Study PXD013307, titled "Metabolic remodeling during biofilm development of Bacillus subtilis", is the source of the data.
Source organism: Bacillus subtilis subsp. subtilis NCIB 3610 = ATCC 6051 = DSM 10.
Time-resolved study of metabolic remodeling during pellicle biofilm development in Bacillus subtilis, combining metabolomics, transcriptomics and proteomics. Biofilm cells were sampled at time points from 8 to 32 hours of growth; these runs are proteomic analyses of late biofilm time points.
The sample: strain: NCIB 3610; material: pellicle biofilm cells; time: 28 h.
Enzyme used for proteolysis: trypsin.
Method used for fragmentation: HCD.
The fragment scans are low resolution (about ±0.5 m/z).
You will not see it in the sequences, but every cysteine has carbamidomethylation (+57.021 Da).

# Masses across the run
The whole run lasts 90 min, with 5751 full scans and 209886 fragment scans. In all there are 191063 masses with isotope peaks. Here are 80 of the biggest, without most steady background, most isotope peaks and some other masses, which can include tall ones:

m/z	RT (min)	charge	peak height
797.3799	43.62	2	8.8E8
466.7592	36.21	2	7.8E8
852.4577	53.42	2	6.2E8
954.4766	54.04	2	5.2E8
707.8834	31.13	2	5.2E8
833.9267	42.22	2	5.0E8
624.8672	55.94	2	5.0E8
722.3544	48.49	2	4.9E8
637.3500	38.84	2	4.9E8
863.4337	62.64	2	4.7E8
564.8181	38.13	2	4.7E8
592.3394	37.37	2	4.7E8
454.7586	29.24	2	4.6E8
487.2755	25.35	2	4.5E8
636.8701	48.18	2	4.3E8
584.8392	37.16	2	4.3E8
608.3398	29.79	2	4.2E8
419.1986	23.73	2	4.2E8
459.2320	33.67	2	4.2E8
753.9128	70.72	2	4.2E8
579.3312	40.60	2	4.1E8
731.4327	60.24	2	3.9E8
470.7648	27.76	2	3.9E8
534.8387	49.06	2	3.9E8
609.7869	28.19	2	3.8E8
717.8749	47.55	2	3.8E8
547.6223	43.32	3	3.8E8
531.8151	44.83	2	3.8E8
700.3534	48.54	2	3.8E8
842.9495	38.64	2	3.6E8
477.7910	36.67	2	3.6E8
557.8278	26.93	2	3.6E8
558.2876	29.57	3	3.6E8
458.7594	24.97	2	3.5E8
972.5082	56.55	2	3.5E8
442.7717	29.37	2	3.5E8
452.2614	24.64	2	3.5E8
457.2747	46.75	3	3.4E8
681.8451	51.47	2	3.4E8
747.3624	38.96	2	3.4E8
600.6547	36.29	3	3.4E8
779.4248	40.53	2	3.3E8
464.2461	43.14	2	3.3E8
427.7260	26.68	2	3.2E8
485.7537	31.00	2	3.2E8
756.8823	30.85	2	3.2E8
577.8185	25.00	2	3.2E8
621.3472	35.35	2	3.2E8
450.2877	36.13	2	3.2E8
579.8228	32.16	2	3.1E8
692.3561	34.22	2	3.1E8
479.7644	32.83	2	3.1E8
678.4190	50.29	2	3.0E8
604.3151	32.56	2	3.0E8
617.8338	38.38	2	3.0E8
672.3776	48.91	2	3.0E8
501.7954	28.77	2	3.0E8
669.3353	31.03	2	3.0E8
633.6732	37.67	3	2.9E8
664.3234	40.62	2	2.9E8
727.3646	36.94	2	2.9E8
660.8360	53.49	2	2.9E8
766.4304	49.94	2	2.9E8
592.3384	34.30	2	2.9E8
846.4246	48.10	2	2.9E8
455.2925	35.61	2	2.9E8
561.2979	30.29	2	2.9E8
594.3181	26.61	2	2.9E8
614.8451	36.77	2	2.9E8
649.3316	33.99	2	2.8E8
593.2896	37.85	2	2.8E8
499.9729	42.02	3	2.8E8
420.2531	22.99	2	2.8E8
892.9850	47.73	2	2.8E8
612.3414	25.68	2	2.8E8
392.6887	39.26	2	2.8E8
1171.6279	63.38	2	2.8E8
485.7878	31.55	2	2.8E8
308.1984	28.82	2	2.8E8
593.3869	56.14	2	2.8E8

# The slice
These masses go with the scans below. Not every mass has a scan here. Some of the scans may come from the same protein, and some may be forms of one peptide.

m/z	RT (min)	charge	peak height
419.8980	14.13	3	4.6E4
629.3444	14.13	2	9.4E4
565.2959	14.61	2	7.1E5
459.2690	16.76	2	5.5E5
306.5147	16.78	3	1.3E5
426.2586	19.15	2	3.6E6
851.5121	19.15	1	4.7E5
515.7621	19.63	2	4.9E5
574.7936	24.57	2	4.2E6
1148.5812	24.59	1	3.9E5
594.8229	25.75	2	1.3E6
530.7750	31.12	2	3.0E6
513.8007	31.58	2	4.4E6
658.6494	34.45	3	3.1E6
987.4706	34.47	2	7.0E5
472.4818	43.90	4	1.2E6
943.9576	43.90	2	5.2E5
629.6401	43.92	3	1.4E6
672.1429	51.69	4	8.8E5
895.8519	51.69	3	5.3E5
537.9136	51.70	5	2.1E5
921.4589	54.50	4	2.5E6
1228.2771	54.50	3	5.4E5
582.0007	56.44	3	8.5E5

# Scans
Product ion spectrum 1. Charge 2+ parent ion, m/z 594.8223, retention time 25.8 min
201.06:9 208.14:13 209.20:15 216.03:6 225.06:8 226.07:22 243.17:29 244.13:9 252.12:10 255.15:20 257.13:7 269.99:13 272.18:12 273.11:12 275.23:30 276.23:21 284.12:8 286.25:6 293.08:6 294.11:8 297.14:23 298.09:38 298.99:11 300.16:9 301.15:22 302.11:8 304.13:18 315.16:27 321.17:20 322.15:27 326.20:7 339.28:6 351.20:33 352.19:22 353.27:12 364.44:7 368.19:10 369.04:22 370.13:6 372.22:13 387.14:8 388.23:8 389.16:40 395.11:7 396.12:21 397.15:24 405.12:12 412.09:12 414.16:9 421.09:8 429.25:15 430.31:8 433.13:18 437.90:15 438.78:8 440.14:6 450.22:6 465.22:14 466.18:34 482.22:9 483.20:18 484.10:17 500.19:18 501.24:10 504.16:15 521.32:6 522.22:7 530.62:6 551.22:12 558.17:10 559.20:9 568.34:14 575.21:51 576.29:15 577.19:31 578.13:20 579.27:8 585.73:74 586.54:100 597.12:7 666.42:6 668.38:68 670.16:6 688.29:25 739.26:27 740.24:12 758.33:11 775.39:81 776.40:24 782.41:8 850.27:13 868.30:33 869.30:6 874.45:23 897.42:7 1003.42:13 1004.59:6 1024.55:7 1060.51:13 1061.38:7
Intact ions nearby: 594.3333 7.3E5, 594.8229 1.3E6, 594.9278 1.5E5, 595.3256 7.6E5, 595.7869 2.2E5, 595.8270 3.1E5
Candidate: QGEVSIWNKK [0.99]
Protein: Dihydrolipoyllysine-residue acetyltransferase component of acetoin cleaving system (acoC, O31550)
Peaks accounted for: y2-H2O (257.13) | y2 (275.23) | b3-H2O (297.14) | b3-NH3 (298.09) | b3 (315.16) | y6(2+) (388.23) | y3 (389.16) | b4-H2O (396.12) | b4-NH3 (397.15) | b4 (414.16) | y7(2+) (437.90) | b5-H2O (483.20) | y4 (575.21) | y4 13C (576.29) | p-H2O(2+) (585.73) | b6-NH3 (597.12) | y5 (688.29) | y6 (775.39) | y6 13C (776.40) | b7-H2O (782.41) | y7 (874.45) | b8-NH3 (897.42) | y8 (1003.42) | y8 13C (1004.59) | b9-H2O (1024.55) | y9 (1060.51) | y9 13C (1061.38)

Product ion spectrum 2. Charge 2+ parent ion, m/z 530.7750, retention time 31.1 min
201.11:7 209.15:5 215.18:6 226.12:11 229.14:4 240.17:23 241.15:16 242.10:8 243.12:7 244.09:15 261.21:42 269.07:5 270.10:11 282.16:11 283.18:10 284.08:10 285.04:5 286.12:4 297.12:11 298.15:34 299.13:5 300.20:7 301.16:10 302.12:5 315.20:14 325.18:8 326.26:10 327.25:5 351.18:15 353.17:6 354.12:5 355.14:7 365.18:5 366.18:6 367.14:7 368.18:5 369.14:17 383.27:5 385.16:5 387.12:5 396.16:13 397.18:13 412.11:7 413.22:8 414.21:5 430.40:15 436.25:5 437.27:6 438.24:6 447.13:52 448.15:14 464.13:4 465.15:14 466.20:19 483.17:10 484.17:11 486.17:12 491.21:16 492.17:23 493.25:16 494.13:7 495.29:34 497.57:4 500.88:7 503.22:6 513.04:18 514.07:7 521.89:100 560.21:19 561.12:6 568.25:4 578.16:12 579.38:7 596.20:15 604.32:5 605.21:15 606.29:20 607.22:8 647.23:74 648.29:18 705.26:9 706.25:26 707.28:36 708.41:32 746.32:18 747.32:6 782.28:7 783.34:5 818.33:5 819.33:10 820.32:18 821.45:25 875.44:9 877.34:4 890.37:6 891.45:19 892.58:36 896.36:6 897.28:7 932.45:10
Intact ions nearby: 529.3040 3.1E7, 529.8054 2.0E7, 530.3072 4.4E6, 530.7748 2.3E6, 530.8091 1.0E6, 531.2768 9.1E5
Relative to scan 1, the neutral mass is about 128.09 Da lighter. Moved by the same mass: that scan's y3 to 261.21 (y2 here), y4 to 447.13 (y3 here), y5 to 560.21 (y4 here), y6 to 647.23 (y5 here), y7 to 746.32 (y6 here).
Candidate: QGEVSIWNK [0.99]
Protein: Dihydrolipoyllysine-residue acetyltransferase component of acetoin cleaving system (acoC, O31550)
Peaks accounted for: y2-NH3 (244.09) | y2 (261.21) | b3-H2O (297.12) | b4-H2O (396.16) | y3 (447.13) | y3 13C (448.15) | b5-H2O (483.17) | b5-NH3 (484.17) | p-H2O(2+) (521.89) | y4 (560.21) | y4 13C (561.12) | b6-H2O (596.20) | y5 (647.23) | y5 13C (648.29) | y6 (746.32) | y6 13C (747.32) | b7-H2O (782.28) | y7 (875.44) | b8-H2O (896.36) | b8-NH3 (897.28) | y8 (932.45)

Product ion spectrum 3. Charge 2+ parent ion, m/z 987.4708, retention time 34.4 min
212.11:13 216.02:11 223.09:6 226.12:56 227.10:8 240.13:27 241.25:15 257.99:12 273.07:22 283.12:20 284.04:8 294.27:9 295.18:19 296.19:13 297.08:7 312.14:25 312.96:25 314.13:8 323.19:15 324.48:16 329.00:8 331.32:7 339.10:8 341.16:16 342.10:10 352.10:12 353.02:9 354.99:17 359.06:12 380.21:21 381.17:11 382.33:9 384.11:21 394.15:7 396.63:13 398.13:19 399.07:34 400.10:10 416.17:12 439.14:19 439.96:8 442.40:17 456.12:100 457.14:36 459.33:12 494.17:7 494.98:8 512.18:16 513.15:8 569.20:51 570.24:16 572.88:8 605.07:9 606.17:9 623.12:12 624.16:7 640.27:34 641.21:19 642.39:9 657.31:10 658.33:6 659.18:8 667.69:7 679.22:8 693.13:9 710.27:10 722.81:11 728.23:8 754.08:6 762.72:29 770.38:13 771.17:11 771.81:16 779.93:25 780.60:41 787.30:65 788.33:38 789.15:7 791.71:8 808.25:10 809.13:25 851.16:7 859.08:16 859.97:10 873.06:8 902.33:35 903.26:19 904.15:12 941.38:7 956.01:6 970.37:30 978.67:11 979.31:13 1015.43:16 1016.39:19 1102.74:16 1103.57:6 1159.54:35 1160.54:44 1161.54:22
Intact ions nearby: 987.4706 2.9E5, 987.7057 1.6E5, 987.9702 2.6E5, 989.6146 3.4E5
Candidate: EQTGPQSSGSLDFAIGSHR [0.99]
Protein: Uncharacterized ABC transporter ATP-binding protein YfmR (yfmR, O06476)
Peaks accounted for: b2 (257.99) | y2 (312.14) | b3 (359.06) | b4-H2O (398.13) | y3 (399.07) | y3 13C (400.10) | b4 (416.17) | y4-NH3 (439.14) | y4-NH3 13C (439.96) | y4 (456.12) | y4 13C (457.14) | b5-H2O (494.98) | b5 (513.15) | y5 (569.20) | y5 13C (570.24) | b6-H2O (623.12) | y6 (640.27) | b6 (641.21) | b6 13C (642.39) | b7-H2O (710.27) | b7 (728.23) | y15(2+) (779.93) | y7 (787.30) | y7 13C (788.33) | y16(2+) (808.25) | y8 (902.33) | y8 13C (903.26) | b10-H2O (941.38) | y9 (1015.43) | y11 (1159.54)

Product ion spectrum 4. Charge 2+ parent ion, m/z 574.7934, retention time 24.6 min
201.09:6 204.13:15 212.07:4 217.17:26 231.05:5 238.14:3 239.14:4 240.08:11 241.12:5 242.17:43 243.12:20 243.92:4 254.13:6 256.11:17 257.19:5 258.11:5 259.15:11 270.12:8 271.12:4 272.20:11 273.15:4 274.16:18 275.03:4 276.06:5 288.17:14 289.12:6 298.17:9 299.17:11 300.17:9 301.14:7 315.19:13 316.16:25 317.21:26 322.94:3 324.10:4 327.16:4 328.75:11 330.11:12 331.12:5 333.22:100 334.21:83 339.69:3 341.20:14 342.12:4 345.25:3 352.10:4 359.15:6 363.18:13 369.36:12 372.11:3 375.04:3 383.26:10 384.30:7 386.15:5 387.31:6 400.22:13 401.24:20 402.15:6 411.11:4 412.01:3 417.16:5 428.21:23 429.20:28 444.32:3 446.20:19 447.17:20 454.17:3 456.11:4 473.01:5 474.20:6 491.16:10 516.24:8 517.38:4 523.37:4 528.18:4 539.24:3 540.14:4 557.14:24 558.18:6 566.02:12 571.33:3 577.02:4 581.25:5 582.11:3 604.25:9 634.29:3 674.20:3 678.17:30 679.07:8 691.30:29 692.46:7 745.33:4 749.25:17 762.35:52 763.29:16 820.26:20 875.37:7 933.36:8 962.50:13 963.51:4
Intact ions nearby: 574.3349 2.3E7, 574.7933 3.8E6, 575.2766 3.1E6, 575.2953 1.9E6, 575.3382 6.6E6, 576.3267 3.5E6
Candidate: GESIASIQSEK [0.99]
Protein: Dihydrolipoyllysine-residue acetyltransferase component of acetoin cleaving system (acoC, O31550)
Peaks accounted for: b3-H2O (256.11) | y2-NH3 (259.15) | b3 (274.16) | y2 (276.06) | a4 (359.15) | y3 (363.18) | y4-NH3 (474.20) | y4 (491.16) | p-H2O(2+) (566.02) | y5 (604.25) | y6 (691.30) | y6 13C (692.46) | y7-NH3 (745.33) | y7 (762.35) | y7 13C (763.29) | y8 (875.37) | y9 (962.50) | y9 13C (963.51)

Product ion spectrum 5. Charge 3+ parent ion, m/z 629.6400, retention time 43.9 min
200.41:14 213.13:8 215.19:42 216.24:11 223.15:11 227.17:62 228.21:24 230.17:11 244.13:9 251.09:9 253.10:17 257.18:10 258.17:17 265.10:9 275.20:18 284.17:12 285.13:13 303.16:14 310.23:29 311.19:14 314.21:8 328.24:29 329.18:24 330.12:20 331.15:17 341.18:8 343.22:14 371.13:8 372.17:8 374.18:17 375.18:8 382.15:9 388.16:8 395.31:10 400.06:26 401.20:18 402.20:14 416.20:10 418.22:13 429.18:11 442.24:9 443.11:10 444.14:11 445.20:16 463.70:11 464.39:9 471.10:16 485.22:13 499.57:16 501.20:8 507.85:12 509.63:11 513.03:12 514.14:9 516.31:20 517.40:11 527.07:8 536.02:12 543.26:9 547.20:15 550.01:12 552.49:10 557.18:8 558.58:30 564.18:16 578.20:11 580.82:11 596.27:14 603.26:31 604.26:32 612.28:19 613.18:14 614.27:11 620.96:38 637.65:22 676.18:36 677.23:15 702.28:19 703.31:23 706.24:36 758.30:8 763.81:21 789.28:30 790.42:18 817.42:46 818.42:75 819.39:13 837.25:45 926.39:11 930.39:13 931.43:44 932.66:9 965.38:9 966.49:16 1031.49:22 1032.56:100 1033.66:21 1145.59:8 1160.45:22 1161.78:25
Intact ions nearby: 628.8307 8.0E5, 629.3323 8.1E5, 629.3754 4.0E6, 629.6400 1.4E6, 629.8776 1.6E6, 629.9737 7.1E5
Candidate: TLFDHISFHIEENER [0.99]
Protein: Uncharacterized ABC transporter ATP-binding protein YfmR (yfmR, O06476)
Peaks accounted for: b2 (215.19) | y3 (418.22) | y7(2+) (463.70) | y4 (547.20) | b9(2+) (550.01) | y9(2+) (580.82) | b5-H2O or y14(3+) (596.27) | y5 (676.18) | y5 13C (677.23) | y11(2+) (706.24) | y6 (789.28) | y6 13C (790.42) | y13(2+) (837.25) | y7 (926.39) | y9 (1160.45)

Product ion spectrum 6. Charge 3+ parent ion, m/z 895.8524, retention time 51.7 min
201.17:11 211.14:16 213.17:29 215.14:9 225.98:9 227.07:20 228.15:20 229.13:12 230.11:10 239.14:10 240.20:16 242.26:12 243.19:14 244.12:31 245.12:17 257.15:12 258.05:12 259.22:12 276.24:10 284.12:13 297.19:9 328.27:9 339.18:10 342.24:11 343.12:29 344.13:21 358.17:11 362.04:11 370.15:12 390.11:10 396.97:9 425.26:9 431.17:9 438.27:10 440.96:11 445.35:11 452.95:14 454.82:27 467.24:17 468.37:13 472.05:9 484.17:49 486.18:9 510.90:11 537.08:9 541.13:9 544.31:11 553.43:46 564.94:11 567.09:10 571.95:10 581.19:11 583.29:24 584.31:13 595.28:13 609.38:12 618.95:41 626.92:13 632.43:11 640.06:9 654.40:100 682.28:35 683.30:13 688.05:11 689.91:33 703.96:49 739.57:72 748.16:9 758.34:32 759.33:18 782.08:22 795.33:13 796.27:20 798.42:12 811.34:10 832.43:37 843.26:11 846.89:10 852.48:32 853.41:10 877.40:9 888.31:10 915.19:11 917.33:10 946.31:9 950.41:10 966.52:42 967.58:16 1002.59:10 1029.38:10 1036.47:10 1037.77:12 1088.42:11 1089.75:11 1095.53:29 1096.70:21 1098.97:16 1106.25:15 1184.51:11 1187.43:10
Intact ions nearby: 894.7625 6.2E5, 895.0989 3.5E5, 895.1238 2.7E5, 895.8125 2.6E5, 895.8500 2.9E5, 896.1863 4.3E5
Candidate: IITHPHVHLGMAVALENGLVVPVIR [0.99]
Protein: Dihydrolipoyllysine-residue acetyltransferase component of acetoin cleaving system (acoC, O31550)
Peaks accounted for: b2 (227.07) | y3-NH3 (370.15) | y4-NH3 (467.24) | y4 (484.17) | b10(2+) (553.43) | y5 (583.29) | b11(2+) (618.95) | b12(2+) (654.40) | y6 (682.28) | y6 13C (683.30) | y13(2+) (689.91) | b13(2+) (703.96) | b14(2+) (739.57) | b7 (798.42) | y8 (852.48) | y8 13C (853.41) | b17(2+) or b8-H2O (917.33) | y9 (966.52) | y9 13C (967.58) | b19(2+) (1002.59) | y10 (1095.53) | y10 13C (1096.70)

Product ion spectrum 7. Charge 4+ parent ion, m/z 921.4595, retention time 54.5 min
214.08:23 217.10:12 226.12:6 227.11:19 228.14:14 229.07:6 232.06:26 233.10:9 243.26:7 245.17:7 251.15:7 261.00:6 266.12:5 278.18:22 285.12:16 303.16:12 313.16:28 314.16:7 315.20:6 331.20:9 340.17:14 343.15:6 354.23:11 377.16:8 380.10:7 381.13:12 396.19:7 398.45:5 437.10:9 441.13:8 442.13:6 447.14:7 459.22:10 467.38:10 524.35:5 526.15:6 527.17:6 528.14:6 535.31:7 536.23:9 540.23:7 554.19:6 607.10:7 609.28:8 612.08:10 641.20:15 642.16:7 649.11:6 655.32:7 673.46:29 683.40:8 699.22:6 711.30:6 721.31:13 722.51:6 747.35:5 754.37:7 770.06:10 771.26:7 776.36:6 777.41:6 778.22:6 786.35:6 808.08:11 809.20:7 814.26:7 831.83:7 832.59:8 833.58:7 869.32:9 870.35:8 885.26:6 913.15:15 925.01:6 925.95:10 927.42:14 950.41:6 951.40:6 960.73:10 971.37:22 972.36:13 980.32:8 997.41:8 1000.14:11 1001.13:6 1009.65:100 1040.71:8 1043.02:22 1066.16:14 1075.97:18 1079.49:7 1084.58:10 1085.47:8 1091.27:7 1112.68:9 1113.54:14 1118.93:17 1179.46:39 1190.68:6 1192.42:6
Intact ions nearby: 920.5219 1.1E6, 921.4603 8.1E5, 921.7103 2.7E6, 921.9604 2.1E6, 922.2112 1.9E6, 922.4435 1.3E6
Candidate: SGSVQVEFLHQDPELPAGQTVLEHIYSGESAVMK [0.99]
Protein: Uncharacterized ABC transporter ATP-binding protein YfmR (yfmR, O06476)
Peaks accounted for: b3-H2O (214.08) | b3 (232.06) | y2 (278.18) | a4 (303.16) | b4-H2O (313.16) | b4 (331.20) | y3 (377.16) | b5 (459.22) | y5 (535.31) | b6-H2O (540.23) | y7 (721.31) | y15(2+) (832.59) | y17(2+) (925.01) | y18(2+) (960.73) | y9 (971.37) | y9 13C (972.36) | y10 or b10 (1084.58) | b33(3+) (1179.46)

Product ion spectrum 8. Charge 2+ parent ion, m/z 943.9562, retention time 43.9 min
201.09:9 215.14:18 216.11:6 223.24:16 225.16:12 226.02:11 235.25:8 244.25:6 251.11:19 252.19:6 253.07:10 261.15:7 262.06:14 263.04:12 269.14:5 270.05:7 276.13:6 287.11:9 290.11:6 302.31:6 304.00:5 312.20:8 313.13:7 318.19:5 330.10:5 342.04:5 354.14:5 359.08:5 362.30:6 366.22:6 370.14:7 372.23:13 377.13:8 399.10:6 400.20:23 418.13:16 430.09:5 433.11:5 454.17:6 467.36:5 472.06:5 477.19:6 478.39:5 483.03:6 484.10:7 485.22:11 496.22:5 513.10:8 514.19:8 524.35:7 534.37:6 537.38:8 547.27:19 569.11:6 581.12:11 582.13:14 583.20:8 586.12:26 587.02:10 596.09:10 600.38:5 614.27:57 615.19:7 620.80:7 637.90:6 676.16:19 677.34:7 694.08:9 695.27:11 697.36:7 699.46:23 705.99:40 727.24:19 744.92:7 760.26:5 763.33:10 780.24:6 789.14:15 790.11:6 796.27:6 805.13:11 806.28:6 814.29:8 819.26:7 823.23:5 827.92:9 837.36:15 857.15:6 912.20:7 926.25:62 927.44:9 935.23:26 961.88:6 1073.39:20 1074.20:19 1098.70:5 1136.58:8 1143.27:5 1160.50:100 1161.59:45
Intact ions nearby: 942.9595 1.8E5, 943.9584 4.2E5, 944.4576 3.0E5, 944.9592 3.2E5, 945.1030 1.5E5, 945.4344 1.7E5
The same neutral mass as scan 5, at another charge and at about the same time. Shared peaks include that scan's b2, y3, y4, y5, y6, y7, y9 and y11(2+).
Candidate: TLFDHISFHIEENER [0.99]
Protein: Uncharacterized ABC transporter ATP-binding protein YfmR (yfmR, O06476)
Peaks accounted for: b2 (215.14) | y2-NH3 (287.11) | y2 (304.00) | b3 (362.30) | y3-H2O (400.20) | y3 (418.13) | b4 (477.19) | y4 (547.27) | a5 (586.12) | b5-H2O (596.09) | b5 (614.27) | b5 13C (615.19) | y5 (676.16) | y5 13C (677.34) | y11(2+) (705.99) | b6 (727.24) | y12(2+) (763.33) | y6 (789.14) | y6 13C (790.11) | b7-H2O (796.27) | b7 (814.29) | y7 (926.25) | y7 13C (927.44) | y8 (1073.39) | y9 (1160.50) | y9 13C (1161.59)

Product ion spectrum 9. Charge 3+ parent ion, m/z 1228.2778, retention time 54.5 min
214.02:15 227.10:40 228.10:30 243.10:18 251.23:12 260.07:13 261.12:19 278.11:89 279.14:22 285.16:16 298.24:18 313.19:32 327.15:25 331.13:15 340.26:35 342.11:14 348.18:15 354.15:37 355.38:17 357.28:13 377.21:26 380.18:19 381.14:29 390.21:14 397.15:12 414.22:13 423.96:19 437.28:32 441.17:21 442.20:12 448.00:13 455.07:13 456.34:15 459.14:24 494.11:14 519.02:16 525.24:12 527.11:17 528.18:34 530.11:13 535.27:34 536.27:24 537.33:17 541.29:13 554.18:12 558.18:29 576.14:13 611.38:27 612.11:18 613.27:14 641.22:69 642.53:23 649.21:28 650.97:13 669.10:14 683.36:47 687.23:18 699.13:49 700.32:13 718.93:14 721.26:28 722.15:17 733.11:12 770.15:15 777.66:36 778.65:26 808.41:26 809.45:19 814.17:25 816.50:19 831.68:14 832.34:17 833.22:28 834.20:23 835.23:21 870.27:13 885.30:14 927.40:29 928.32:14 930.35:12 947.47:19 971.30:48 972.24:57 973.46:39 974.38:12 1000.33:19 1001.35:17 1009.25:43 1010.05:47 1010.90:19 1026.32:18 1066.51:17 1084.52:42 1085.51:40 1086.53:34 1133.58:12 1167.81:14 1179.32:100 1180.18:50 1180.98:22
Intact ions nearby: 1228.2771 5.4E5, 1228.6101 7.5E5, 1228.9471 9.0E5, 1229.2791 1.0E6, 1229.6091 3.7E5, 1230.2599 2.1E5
The same neutral mass as scan 7, in a different charge state and at about the same time. Recurring here: scan 7's b4, b5, y2, y3, y5, y7 and y9.
Candidate: SGSVQVEFLHQDPELPAGQTVLEHIYSGESAVMK [0.99]
Protein: Uncharacterized ABC transporter ATP-binding protein YfmR (yfmR, O06476)
Peaks accounted for: b3-H2O (214.02) | y2-NH3 (261.12) | y2 (278.11) | b4 (331.13) | y3 (377.21) | b5-H2O (441.17) | b5 (459.14) | y5 (535.27) | b6 (558.18) | b7 (687.23) | y7 (721.26) | y7 13C (722.15) | b14(2+) (777.66) | y8 (808.41) | b9 (947.47) | y9 (971.30) | y19(2+) (1009.25) | b10-H2O or y10-H2O (1066.51) | y10 or b10 (1084.52)

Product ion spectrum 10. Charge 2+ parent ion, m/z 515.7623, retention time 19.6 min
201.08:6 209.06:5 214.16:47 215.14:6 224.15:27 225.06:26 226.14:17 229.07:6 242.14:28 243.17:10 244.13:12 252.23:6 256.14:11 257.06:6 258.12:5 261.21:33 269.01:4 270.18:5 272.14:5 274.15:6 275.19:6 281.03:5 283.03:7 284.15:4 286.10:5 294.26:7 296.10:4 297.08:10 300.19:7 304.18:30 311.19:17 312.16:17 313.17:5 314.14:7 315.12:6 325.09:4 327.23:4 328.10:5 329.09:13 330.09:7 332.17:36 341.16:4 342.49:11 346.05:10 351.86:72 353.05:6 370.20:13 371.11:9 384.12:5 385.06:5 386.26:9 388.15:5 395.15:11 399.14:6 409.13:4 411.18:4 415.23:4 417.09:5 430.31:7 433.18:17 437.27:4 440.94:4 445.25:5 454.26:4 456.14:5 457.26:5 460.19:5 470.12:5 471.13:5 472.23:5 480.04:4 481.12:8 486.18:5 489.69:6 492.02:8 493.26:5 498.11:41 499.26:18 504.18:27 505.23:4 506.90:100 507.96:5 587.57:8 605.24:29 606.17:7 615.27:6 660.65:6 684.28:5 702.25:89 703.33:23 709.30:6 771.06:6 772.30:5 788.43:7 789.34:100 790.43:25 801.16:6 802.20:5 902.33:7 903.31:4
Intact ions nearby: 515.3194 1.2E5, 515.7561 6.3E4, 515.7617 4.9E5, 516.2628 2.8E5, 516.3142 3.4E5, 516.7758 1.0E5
Candidate: QLSPTAEER [0.99]
Protein: Dihydrolipoyllysine-residue acetyltransferase component of acetoin cleaving system (acoC, O31550)
Peaks accounted for: a2 (214.16) | b2-H2O (224.15) | b2 (242.14) | y2-H2O (286.10) | y2 (304.18) | b3-H2O (311.19) | b3 (329.09) | y6(2+) (351.86) | y7-H2O(2+) (386.26) | y7(2+) (395.15) | b4-NH3 (409.13) | y3 (433.18) | y4-H2O (486.18) | y4 (504.18) | y4 13C (505.23) | p-H2O(2+) (506.90) | y5 (605.24) | y5 13C (606.17) | y6-H2O (684.28) | y6 (702.25) | y6 13C (703.33) | b7-H2O (709.30) | y7 (789.34) | y7 13C (790.43) | y8 (902.33) | y8 13C (903.31)

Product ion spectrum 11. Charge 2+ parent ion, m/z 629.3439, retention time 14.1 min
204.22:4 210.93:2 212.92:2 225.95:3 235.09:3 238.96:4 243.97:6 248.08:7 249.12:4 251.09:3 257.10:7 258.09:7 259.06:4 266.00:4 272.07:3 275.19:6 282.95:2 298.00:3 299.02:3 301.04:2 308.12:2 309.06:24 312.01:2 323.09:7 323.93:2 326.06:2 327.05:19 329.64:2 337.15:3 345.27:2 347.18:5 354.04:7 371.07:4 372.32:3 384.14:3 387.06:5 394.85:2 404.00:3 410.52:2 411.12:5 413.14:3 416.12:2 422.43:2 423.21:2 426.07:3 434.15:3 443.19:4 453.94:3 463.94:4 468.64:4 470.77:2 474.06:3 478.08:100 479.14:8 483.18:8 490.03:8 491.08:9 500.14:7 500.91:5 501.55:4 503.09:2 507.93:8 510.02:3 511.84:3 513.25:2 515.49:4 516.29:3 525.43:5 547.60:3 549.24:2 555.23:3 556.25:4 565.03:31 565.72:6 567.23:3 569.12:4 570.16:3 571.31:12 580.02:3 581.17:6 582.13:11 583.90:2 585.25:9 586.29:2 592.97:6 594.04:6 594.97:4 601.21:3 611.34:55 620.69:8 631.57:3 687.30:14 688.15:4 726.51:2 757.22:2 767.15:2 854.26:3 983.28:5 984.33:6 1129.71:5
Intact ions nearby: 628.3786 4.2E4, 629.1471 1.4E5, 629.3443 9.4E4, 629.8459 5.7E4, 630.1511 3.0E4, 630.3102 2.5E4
Candidate: KDQAKPVSEQK [0.99]
Protein: Dihydrolipoyllysine-residue acetyltransferase component of acetoin cleaving system (acoC, O31550)
Peaks accounted for: y2 (275.19) | b3-H2O (354.04) | b4-NH3 (426.07) | b4 (443.19) | y4 (491.08) | y9(2+) (507.93) | y10(2+) (565.03) | b5 (571.31) | y6 (687.30) | y6 13C (688.15)

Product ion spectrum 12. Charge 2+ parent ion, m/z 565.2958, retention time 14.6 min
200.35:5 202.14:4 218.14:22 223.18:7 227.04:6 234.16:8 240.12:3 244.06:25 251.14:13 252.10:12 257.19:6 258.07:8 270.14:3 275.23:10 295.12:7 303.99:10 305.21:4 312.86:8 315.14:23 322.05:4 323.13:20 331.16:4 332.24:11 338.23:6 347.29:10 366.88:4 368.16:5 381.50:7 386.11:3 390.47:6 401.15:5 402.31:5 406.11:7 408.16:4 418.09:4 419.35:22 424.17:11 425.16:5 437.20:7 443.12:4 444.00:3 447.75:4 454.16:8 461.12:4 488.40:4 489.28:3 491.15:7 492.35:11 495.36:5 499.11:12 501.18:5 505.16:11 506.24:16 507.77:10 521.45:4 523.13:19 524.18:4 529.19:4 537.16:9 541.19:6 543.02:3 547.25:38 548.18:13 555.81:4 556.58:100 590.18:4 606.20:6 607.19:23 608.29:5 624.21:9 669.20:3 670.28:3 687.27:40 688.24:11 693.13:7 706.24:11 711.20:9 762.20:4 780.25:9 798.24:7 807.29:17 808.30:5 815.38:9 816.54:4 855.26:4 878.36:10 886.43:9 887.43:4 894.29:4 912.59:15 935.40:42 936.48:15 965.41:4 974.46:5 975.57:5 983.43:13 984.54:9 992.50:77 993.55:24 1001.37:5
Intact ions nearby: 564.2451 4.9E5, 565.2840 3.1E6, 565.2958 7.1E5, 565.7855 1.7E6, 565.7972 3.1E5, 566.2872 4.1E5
Relative to scan 11, this peptide measures about 128.10 Da lighter. Recurring here: scan 11's y2, y4, y6 and y9(2+). Moved by the same mass: that scan's b4 to 315.14 (b3 here), b5 to 443.12 (b4 here).
Candidate: DQAKPVSEQK [0.99]
Protein: Dihydrolipoyllysine-residue acetyltransferase component of acetoin cleaving system (acoC, O31550)
Peaks accounted for: b2-NH3 (227.04) | b2 (244.06) | y2-NH3 (258.07) | y2 (275.23) | b3 (315.14) | b4 (443.12) | y4 (491.15) | y9(2+) (507.77) | b5-NH3 (523.13) | b5-NH3 13C (524.18) | p-H2O(2+) (556.58) | y5 (590.18) | y6 (687.27) | y6 13C (688.24) | y7 (815.38) | y7 13C (816.54) | b8 (855.26) | y8 (886.43) | y8 13C (887.43) | b9-H2O (965.41) | b9 (983.43) | b9 13C (984.54)

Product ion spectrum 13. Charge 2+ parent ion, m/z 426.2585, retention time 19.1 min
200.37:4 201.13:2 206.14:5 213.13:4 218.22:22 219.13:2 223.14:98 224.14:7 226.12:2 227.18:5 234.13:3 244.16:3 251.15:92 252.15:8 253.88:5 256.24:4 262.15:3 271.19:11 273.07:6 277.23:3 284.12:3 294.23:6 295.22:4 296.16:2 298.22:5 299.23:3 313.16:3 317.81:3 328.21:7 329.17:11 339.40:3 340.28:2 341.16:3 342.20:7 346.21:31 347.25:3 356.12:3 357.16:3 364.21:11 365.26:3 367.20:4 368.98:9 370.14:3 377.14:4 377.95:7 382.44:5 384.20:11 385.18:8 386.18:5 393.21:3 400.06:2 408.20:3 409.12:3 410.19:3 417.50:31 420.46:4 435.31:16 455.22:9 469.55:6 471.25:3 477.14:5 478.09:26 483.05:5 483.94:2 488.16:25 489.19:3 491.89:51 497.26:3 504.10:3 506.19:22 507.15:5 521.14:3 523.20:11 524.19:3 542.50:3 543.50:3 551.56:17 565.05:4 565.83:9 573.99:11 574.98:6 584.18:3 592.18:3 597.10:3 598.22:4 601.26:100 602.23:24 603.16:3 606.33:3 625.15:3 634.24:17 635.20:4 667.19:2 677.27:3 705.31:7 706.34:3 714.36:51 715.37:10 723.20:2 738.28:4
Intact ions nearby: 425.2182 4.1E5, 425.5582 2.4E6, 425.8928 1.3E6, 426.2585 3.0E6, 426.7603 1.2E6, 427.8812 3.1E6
Candidate: HLLAAQAK [0.99]
Protein: Uncharacterized ABC transporter ATP-binding protein YfmR (yfmR, O06476)
Peaks accounted for: y2 (218.22) | a2 (223.14) | b2 (251.15) | y3-NH3 (329.17) | y3 (346.21) | b3 (364.21) | b3 13C (365.26) | p-H2O(2+) (417.50) | b4 (435.31) | y5 (488.16) | y5 13C (489.19) | b5 (506.19) | b5 13C (507.15) | y6 (601.26) | y6 13C (602.23) | b6 (634.24) | b6 13C (635.20) | b7 (705.31) | b7 13C (706.34) | y7 (714.36) | y7 13C (715.37)

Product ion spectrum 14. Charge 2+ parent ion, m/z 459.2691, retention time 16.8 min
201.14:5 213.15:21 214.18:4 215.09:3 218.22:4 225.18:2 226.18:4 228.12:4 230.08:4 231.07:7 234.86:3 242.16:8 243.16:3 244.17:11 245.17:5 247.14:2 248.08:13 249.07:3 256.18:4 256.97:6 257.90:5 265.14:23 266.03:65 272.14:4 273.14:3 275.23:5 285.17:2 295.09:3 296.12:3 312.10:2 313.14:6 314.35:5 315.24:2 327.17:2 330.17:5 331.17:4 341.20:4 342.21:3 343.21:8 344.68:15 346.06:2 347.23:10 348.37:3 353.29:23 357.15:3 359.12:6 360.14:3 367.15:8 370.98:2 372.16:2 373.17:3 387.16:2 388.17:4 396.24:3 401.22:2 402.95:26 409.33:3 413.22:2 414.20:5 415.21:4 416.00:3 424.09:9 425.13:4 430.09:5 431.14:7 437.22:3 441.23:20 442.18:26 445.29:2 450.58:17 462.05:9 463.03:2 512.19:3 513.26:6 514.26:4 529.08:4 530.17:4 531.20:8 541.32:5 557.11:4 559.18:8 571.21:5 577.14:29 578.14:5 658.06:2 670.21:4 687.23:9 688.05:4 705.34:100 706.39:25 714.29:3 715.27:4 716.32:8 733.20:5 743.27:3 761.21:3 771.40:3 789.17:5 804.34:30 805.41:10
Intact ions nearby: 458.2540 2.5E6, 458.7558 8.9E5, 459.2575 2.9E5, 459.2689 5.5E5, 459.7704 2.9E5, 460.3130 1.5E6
Candidate: IVKDDVTK [0.99]
Protein: Dihydrolipoyllysine-residue acetyltransferase component of acetoin cleaving system (acoC, O31550)
Peaks accounted for: b2 (213.15) | y2 (248.08) | b3 (341.20) | y3 (347.23) | y6(2+) (353.29) | y7(2+) (402.95) | y4 (462.05) | y4 13C (463.03) | y5-H2O (559.18) | b5 (571.21) | y5 (577.14) | y5 13C (578.14) | b6 (670.21) | y6-H2O (687.23) | y6-H2O 13C (688.05) | y6 (705.34) | y6 13C (706.39) | b7 (771.40) | y7 (804.34) | y7 13C (805.41)

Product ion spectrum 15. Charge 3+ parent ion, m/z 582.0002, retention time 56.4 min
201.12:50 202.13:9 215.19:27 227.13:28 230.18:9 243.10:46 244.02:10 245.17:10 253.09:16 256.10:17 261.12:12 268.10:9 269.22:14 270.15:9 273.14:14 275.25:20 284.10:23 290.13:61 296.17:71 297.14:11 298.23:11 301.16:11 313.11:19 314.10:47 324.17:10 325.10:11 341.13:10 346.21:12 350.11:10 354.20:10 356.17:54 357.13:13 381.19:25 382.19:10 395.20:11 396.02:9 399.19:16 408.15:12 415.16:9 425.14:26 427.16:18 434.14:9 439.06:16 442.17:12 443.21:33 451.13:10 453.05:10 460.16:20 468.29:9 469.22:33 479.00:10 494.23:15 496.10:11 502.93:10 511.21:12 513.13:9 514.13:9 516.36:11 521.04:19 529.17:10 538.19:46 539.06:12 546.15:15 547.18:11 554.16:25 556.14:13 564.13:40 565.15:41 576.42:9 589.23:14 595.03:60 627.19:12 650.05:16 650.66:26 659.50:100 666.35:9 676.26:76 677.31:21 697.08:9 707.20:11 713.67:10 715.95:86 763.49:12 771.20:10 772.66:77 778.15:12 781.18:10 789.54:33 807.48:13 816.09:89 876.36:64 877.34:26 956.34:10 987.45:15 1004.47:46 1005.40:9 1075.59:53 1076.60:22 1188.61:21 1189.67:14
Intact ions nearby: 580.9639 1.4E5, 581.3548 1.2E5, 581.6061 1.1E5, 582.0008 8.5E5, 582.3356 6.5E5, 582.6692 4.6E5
Candidate: LSLIELAQSISENAKK [0.99]
Protein: Dihydrolipoyllysine-residue acetyltransferase component of acetoin cleaving system (acoC, O31550)
Peaks accounted for: b2 (201.12) | y2 (275.25) | b3-H2O (296.17) | b3 (314.10) | y3 (346.21) | b4 (427.16) | y4-H2O (442.17) | y4 (460.16) | b9-H2O(2+) (469.22) | y9(2+) (502.93) | y10(2+) (538.19) | b5 (556.14) | y5 (589.23) | y11(2+) (595.03) | y12(2+) (659.50) | y6 (676.26) | y6 13C (677.31) | y13(2+) (715.95) | y14(2+) (772.66) | y7 (789.54) | y15(2+) (816.09) | y8 (876.36) | y8 13C (877.34) | y9 (1004.47) | y9 13C (1005.40) | y10 (1075.59) | y10 13C (1076.60) | y11 (1188.61) | y11 13C (1189.67)

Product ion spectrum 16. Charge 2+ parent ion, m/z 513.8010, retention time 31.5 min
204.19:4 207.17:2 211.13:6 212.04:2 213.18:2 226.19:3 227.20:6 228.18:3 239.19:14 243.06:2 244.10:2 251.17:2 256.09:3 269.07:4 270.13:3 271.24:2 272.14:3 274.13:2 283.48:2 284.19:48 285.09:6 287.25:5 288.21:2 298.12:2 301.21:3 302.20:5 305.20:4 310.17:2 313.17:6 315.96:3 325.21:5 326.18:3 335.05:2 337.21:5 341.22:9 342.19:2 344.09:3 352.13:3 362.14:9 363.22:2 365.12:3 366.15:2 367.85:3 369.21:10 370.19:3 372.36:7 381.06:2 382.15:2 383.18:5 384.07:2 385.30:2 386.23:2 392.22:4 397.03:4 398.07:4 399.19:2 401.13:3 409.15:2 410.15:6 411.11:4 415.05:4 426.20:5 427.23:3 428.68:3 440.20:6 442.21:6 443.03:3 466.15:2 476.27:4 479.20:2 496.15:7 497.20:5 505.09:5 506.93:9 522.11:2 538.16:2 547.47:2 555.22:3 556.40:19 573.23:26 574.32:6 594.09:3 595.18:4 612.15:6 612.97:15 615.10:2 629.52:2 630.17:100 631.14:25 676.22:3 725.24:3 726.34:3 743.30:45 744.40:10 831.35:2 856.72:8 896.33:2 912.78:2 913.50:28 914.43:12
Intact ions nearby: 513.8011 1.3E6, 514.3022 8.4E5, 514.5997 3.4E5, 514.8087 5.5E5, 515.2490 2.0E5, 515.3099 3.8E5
Candidate: IGLIGPNGTGK [0.99]
Protein: Uncharacterized ABC transporter ATP-binding protein YfmR (yfmR, O06476)
Peaks accounted for: b3 (284.19) | y3 (305.20) | y4-H2O (344.09) | y4 (362.14) | y4 13C (363.22) | a4 (369.21) | y5 (476.27) | y6-H2O (555.22) | y6 (573.23) | y6 13C (574.32) | y7 (630.17) | y7 13C (631.14) | y8-NH3 (726.34) | y8 (743.30) | y8 13C (744.40) | y10 (913.50) | y10 13C (914.43)

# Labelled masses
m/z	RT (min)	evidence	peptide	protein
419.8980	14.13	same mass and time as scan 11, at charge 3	KDQAKPVSEQK	acoC
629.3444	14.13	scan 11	KDQAKPVSEQK	acoC
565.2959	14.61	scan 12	DQAKPVSEQK	acoC
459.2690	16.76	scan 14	IVKDDVTK	acoC
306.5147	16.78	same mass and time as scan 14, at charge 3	IVKDDVTK	acoC
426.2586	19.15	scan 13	HLLAAQAK	yfmR
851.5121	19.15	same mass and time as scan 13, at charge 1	HLLAAQAK	yfmR
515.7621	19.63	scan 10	QLSPTAEER	acoC
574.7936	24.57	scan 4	GESIASIQSEK	acoC
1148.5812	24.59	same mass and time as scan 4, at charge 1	GESIASIQSEK	acoC
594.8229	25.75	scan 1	QGEVSIWNKK	acoC
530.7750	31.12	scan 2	QGEVSIWNK	acoC
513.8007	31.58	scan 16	IGLIGPNGTGK	yfmR
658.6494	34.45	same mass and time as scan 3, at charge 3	EQTGPQSSGSLDFAIGSHR	yfmR
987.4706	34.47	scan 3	EQTGPQSSGSLDFAIGSHR	yfmR
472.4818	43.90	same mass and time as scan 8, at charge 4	TLFDHISFHIEENER	yfmR
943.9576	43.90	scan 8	TLFDHISFHIEENER	yfmR
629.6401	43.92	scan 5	TLFDHISFHIEENER	yfmR
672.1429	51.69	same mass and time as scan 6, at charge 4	IITHPHVHLGMAVALENGLVVPVIR	acoC
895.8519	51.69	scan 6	IITHPHVHLGMAVALENGLVVPVIR	acoC
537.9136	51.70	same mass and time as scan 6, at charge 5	IITHPHVHLGMAVALENGLVVPVIR	acoC
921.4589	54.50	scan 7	SGSVQVEFLHQDPELPAGQTVLEHIYSGESAVMK	yfmR
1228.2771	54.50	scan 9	SGSVQVEFLHQDPELPAGQTVLEHIYSGESAVMK	yfmR
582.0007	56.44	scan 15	LSLIELAQSISENAKK	acoC

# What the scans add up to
- Scans 1, 2, 4, 6, 10, 11, 12, 14 and 15: 9 peptides of Dihydrolipoyllysine-residue acetyltransferase component of acetoin cleaving system (acoC, O31550). These scans cover residues 16-25, 33-43, 146-153, 160-170, 214-222, 256-280 and 285-300 of its 398 residues.
- Scans 3, 5, 7, 8, 9, 13 and 16: 5 peptides of Uncharacterized ABC transporter ATP-binding protein YfmR (yfmR, O06476). These scans cover residues 17-42, 63-96, 120-127 and 295-313 of its 629 residues.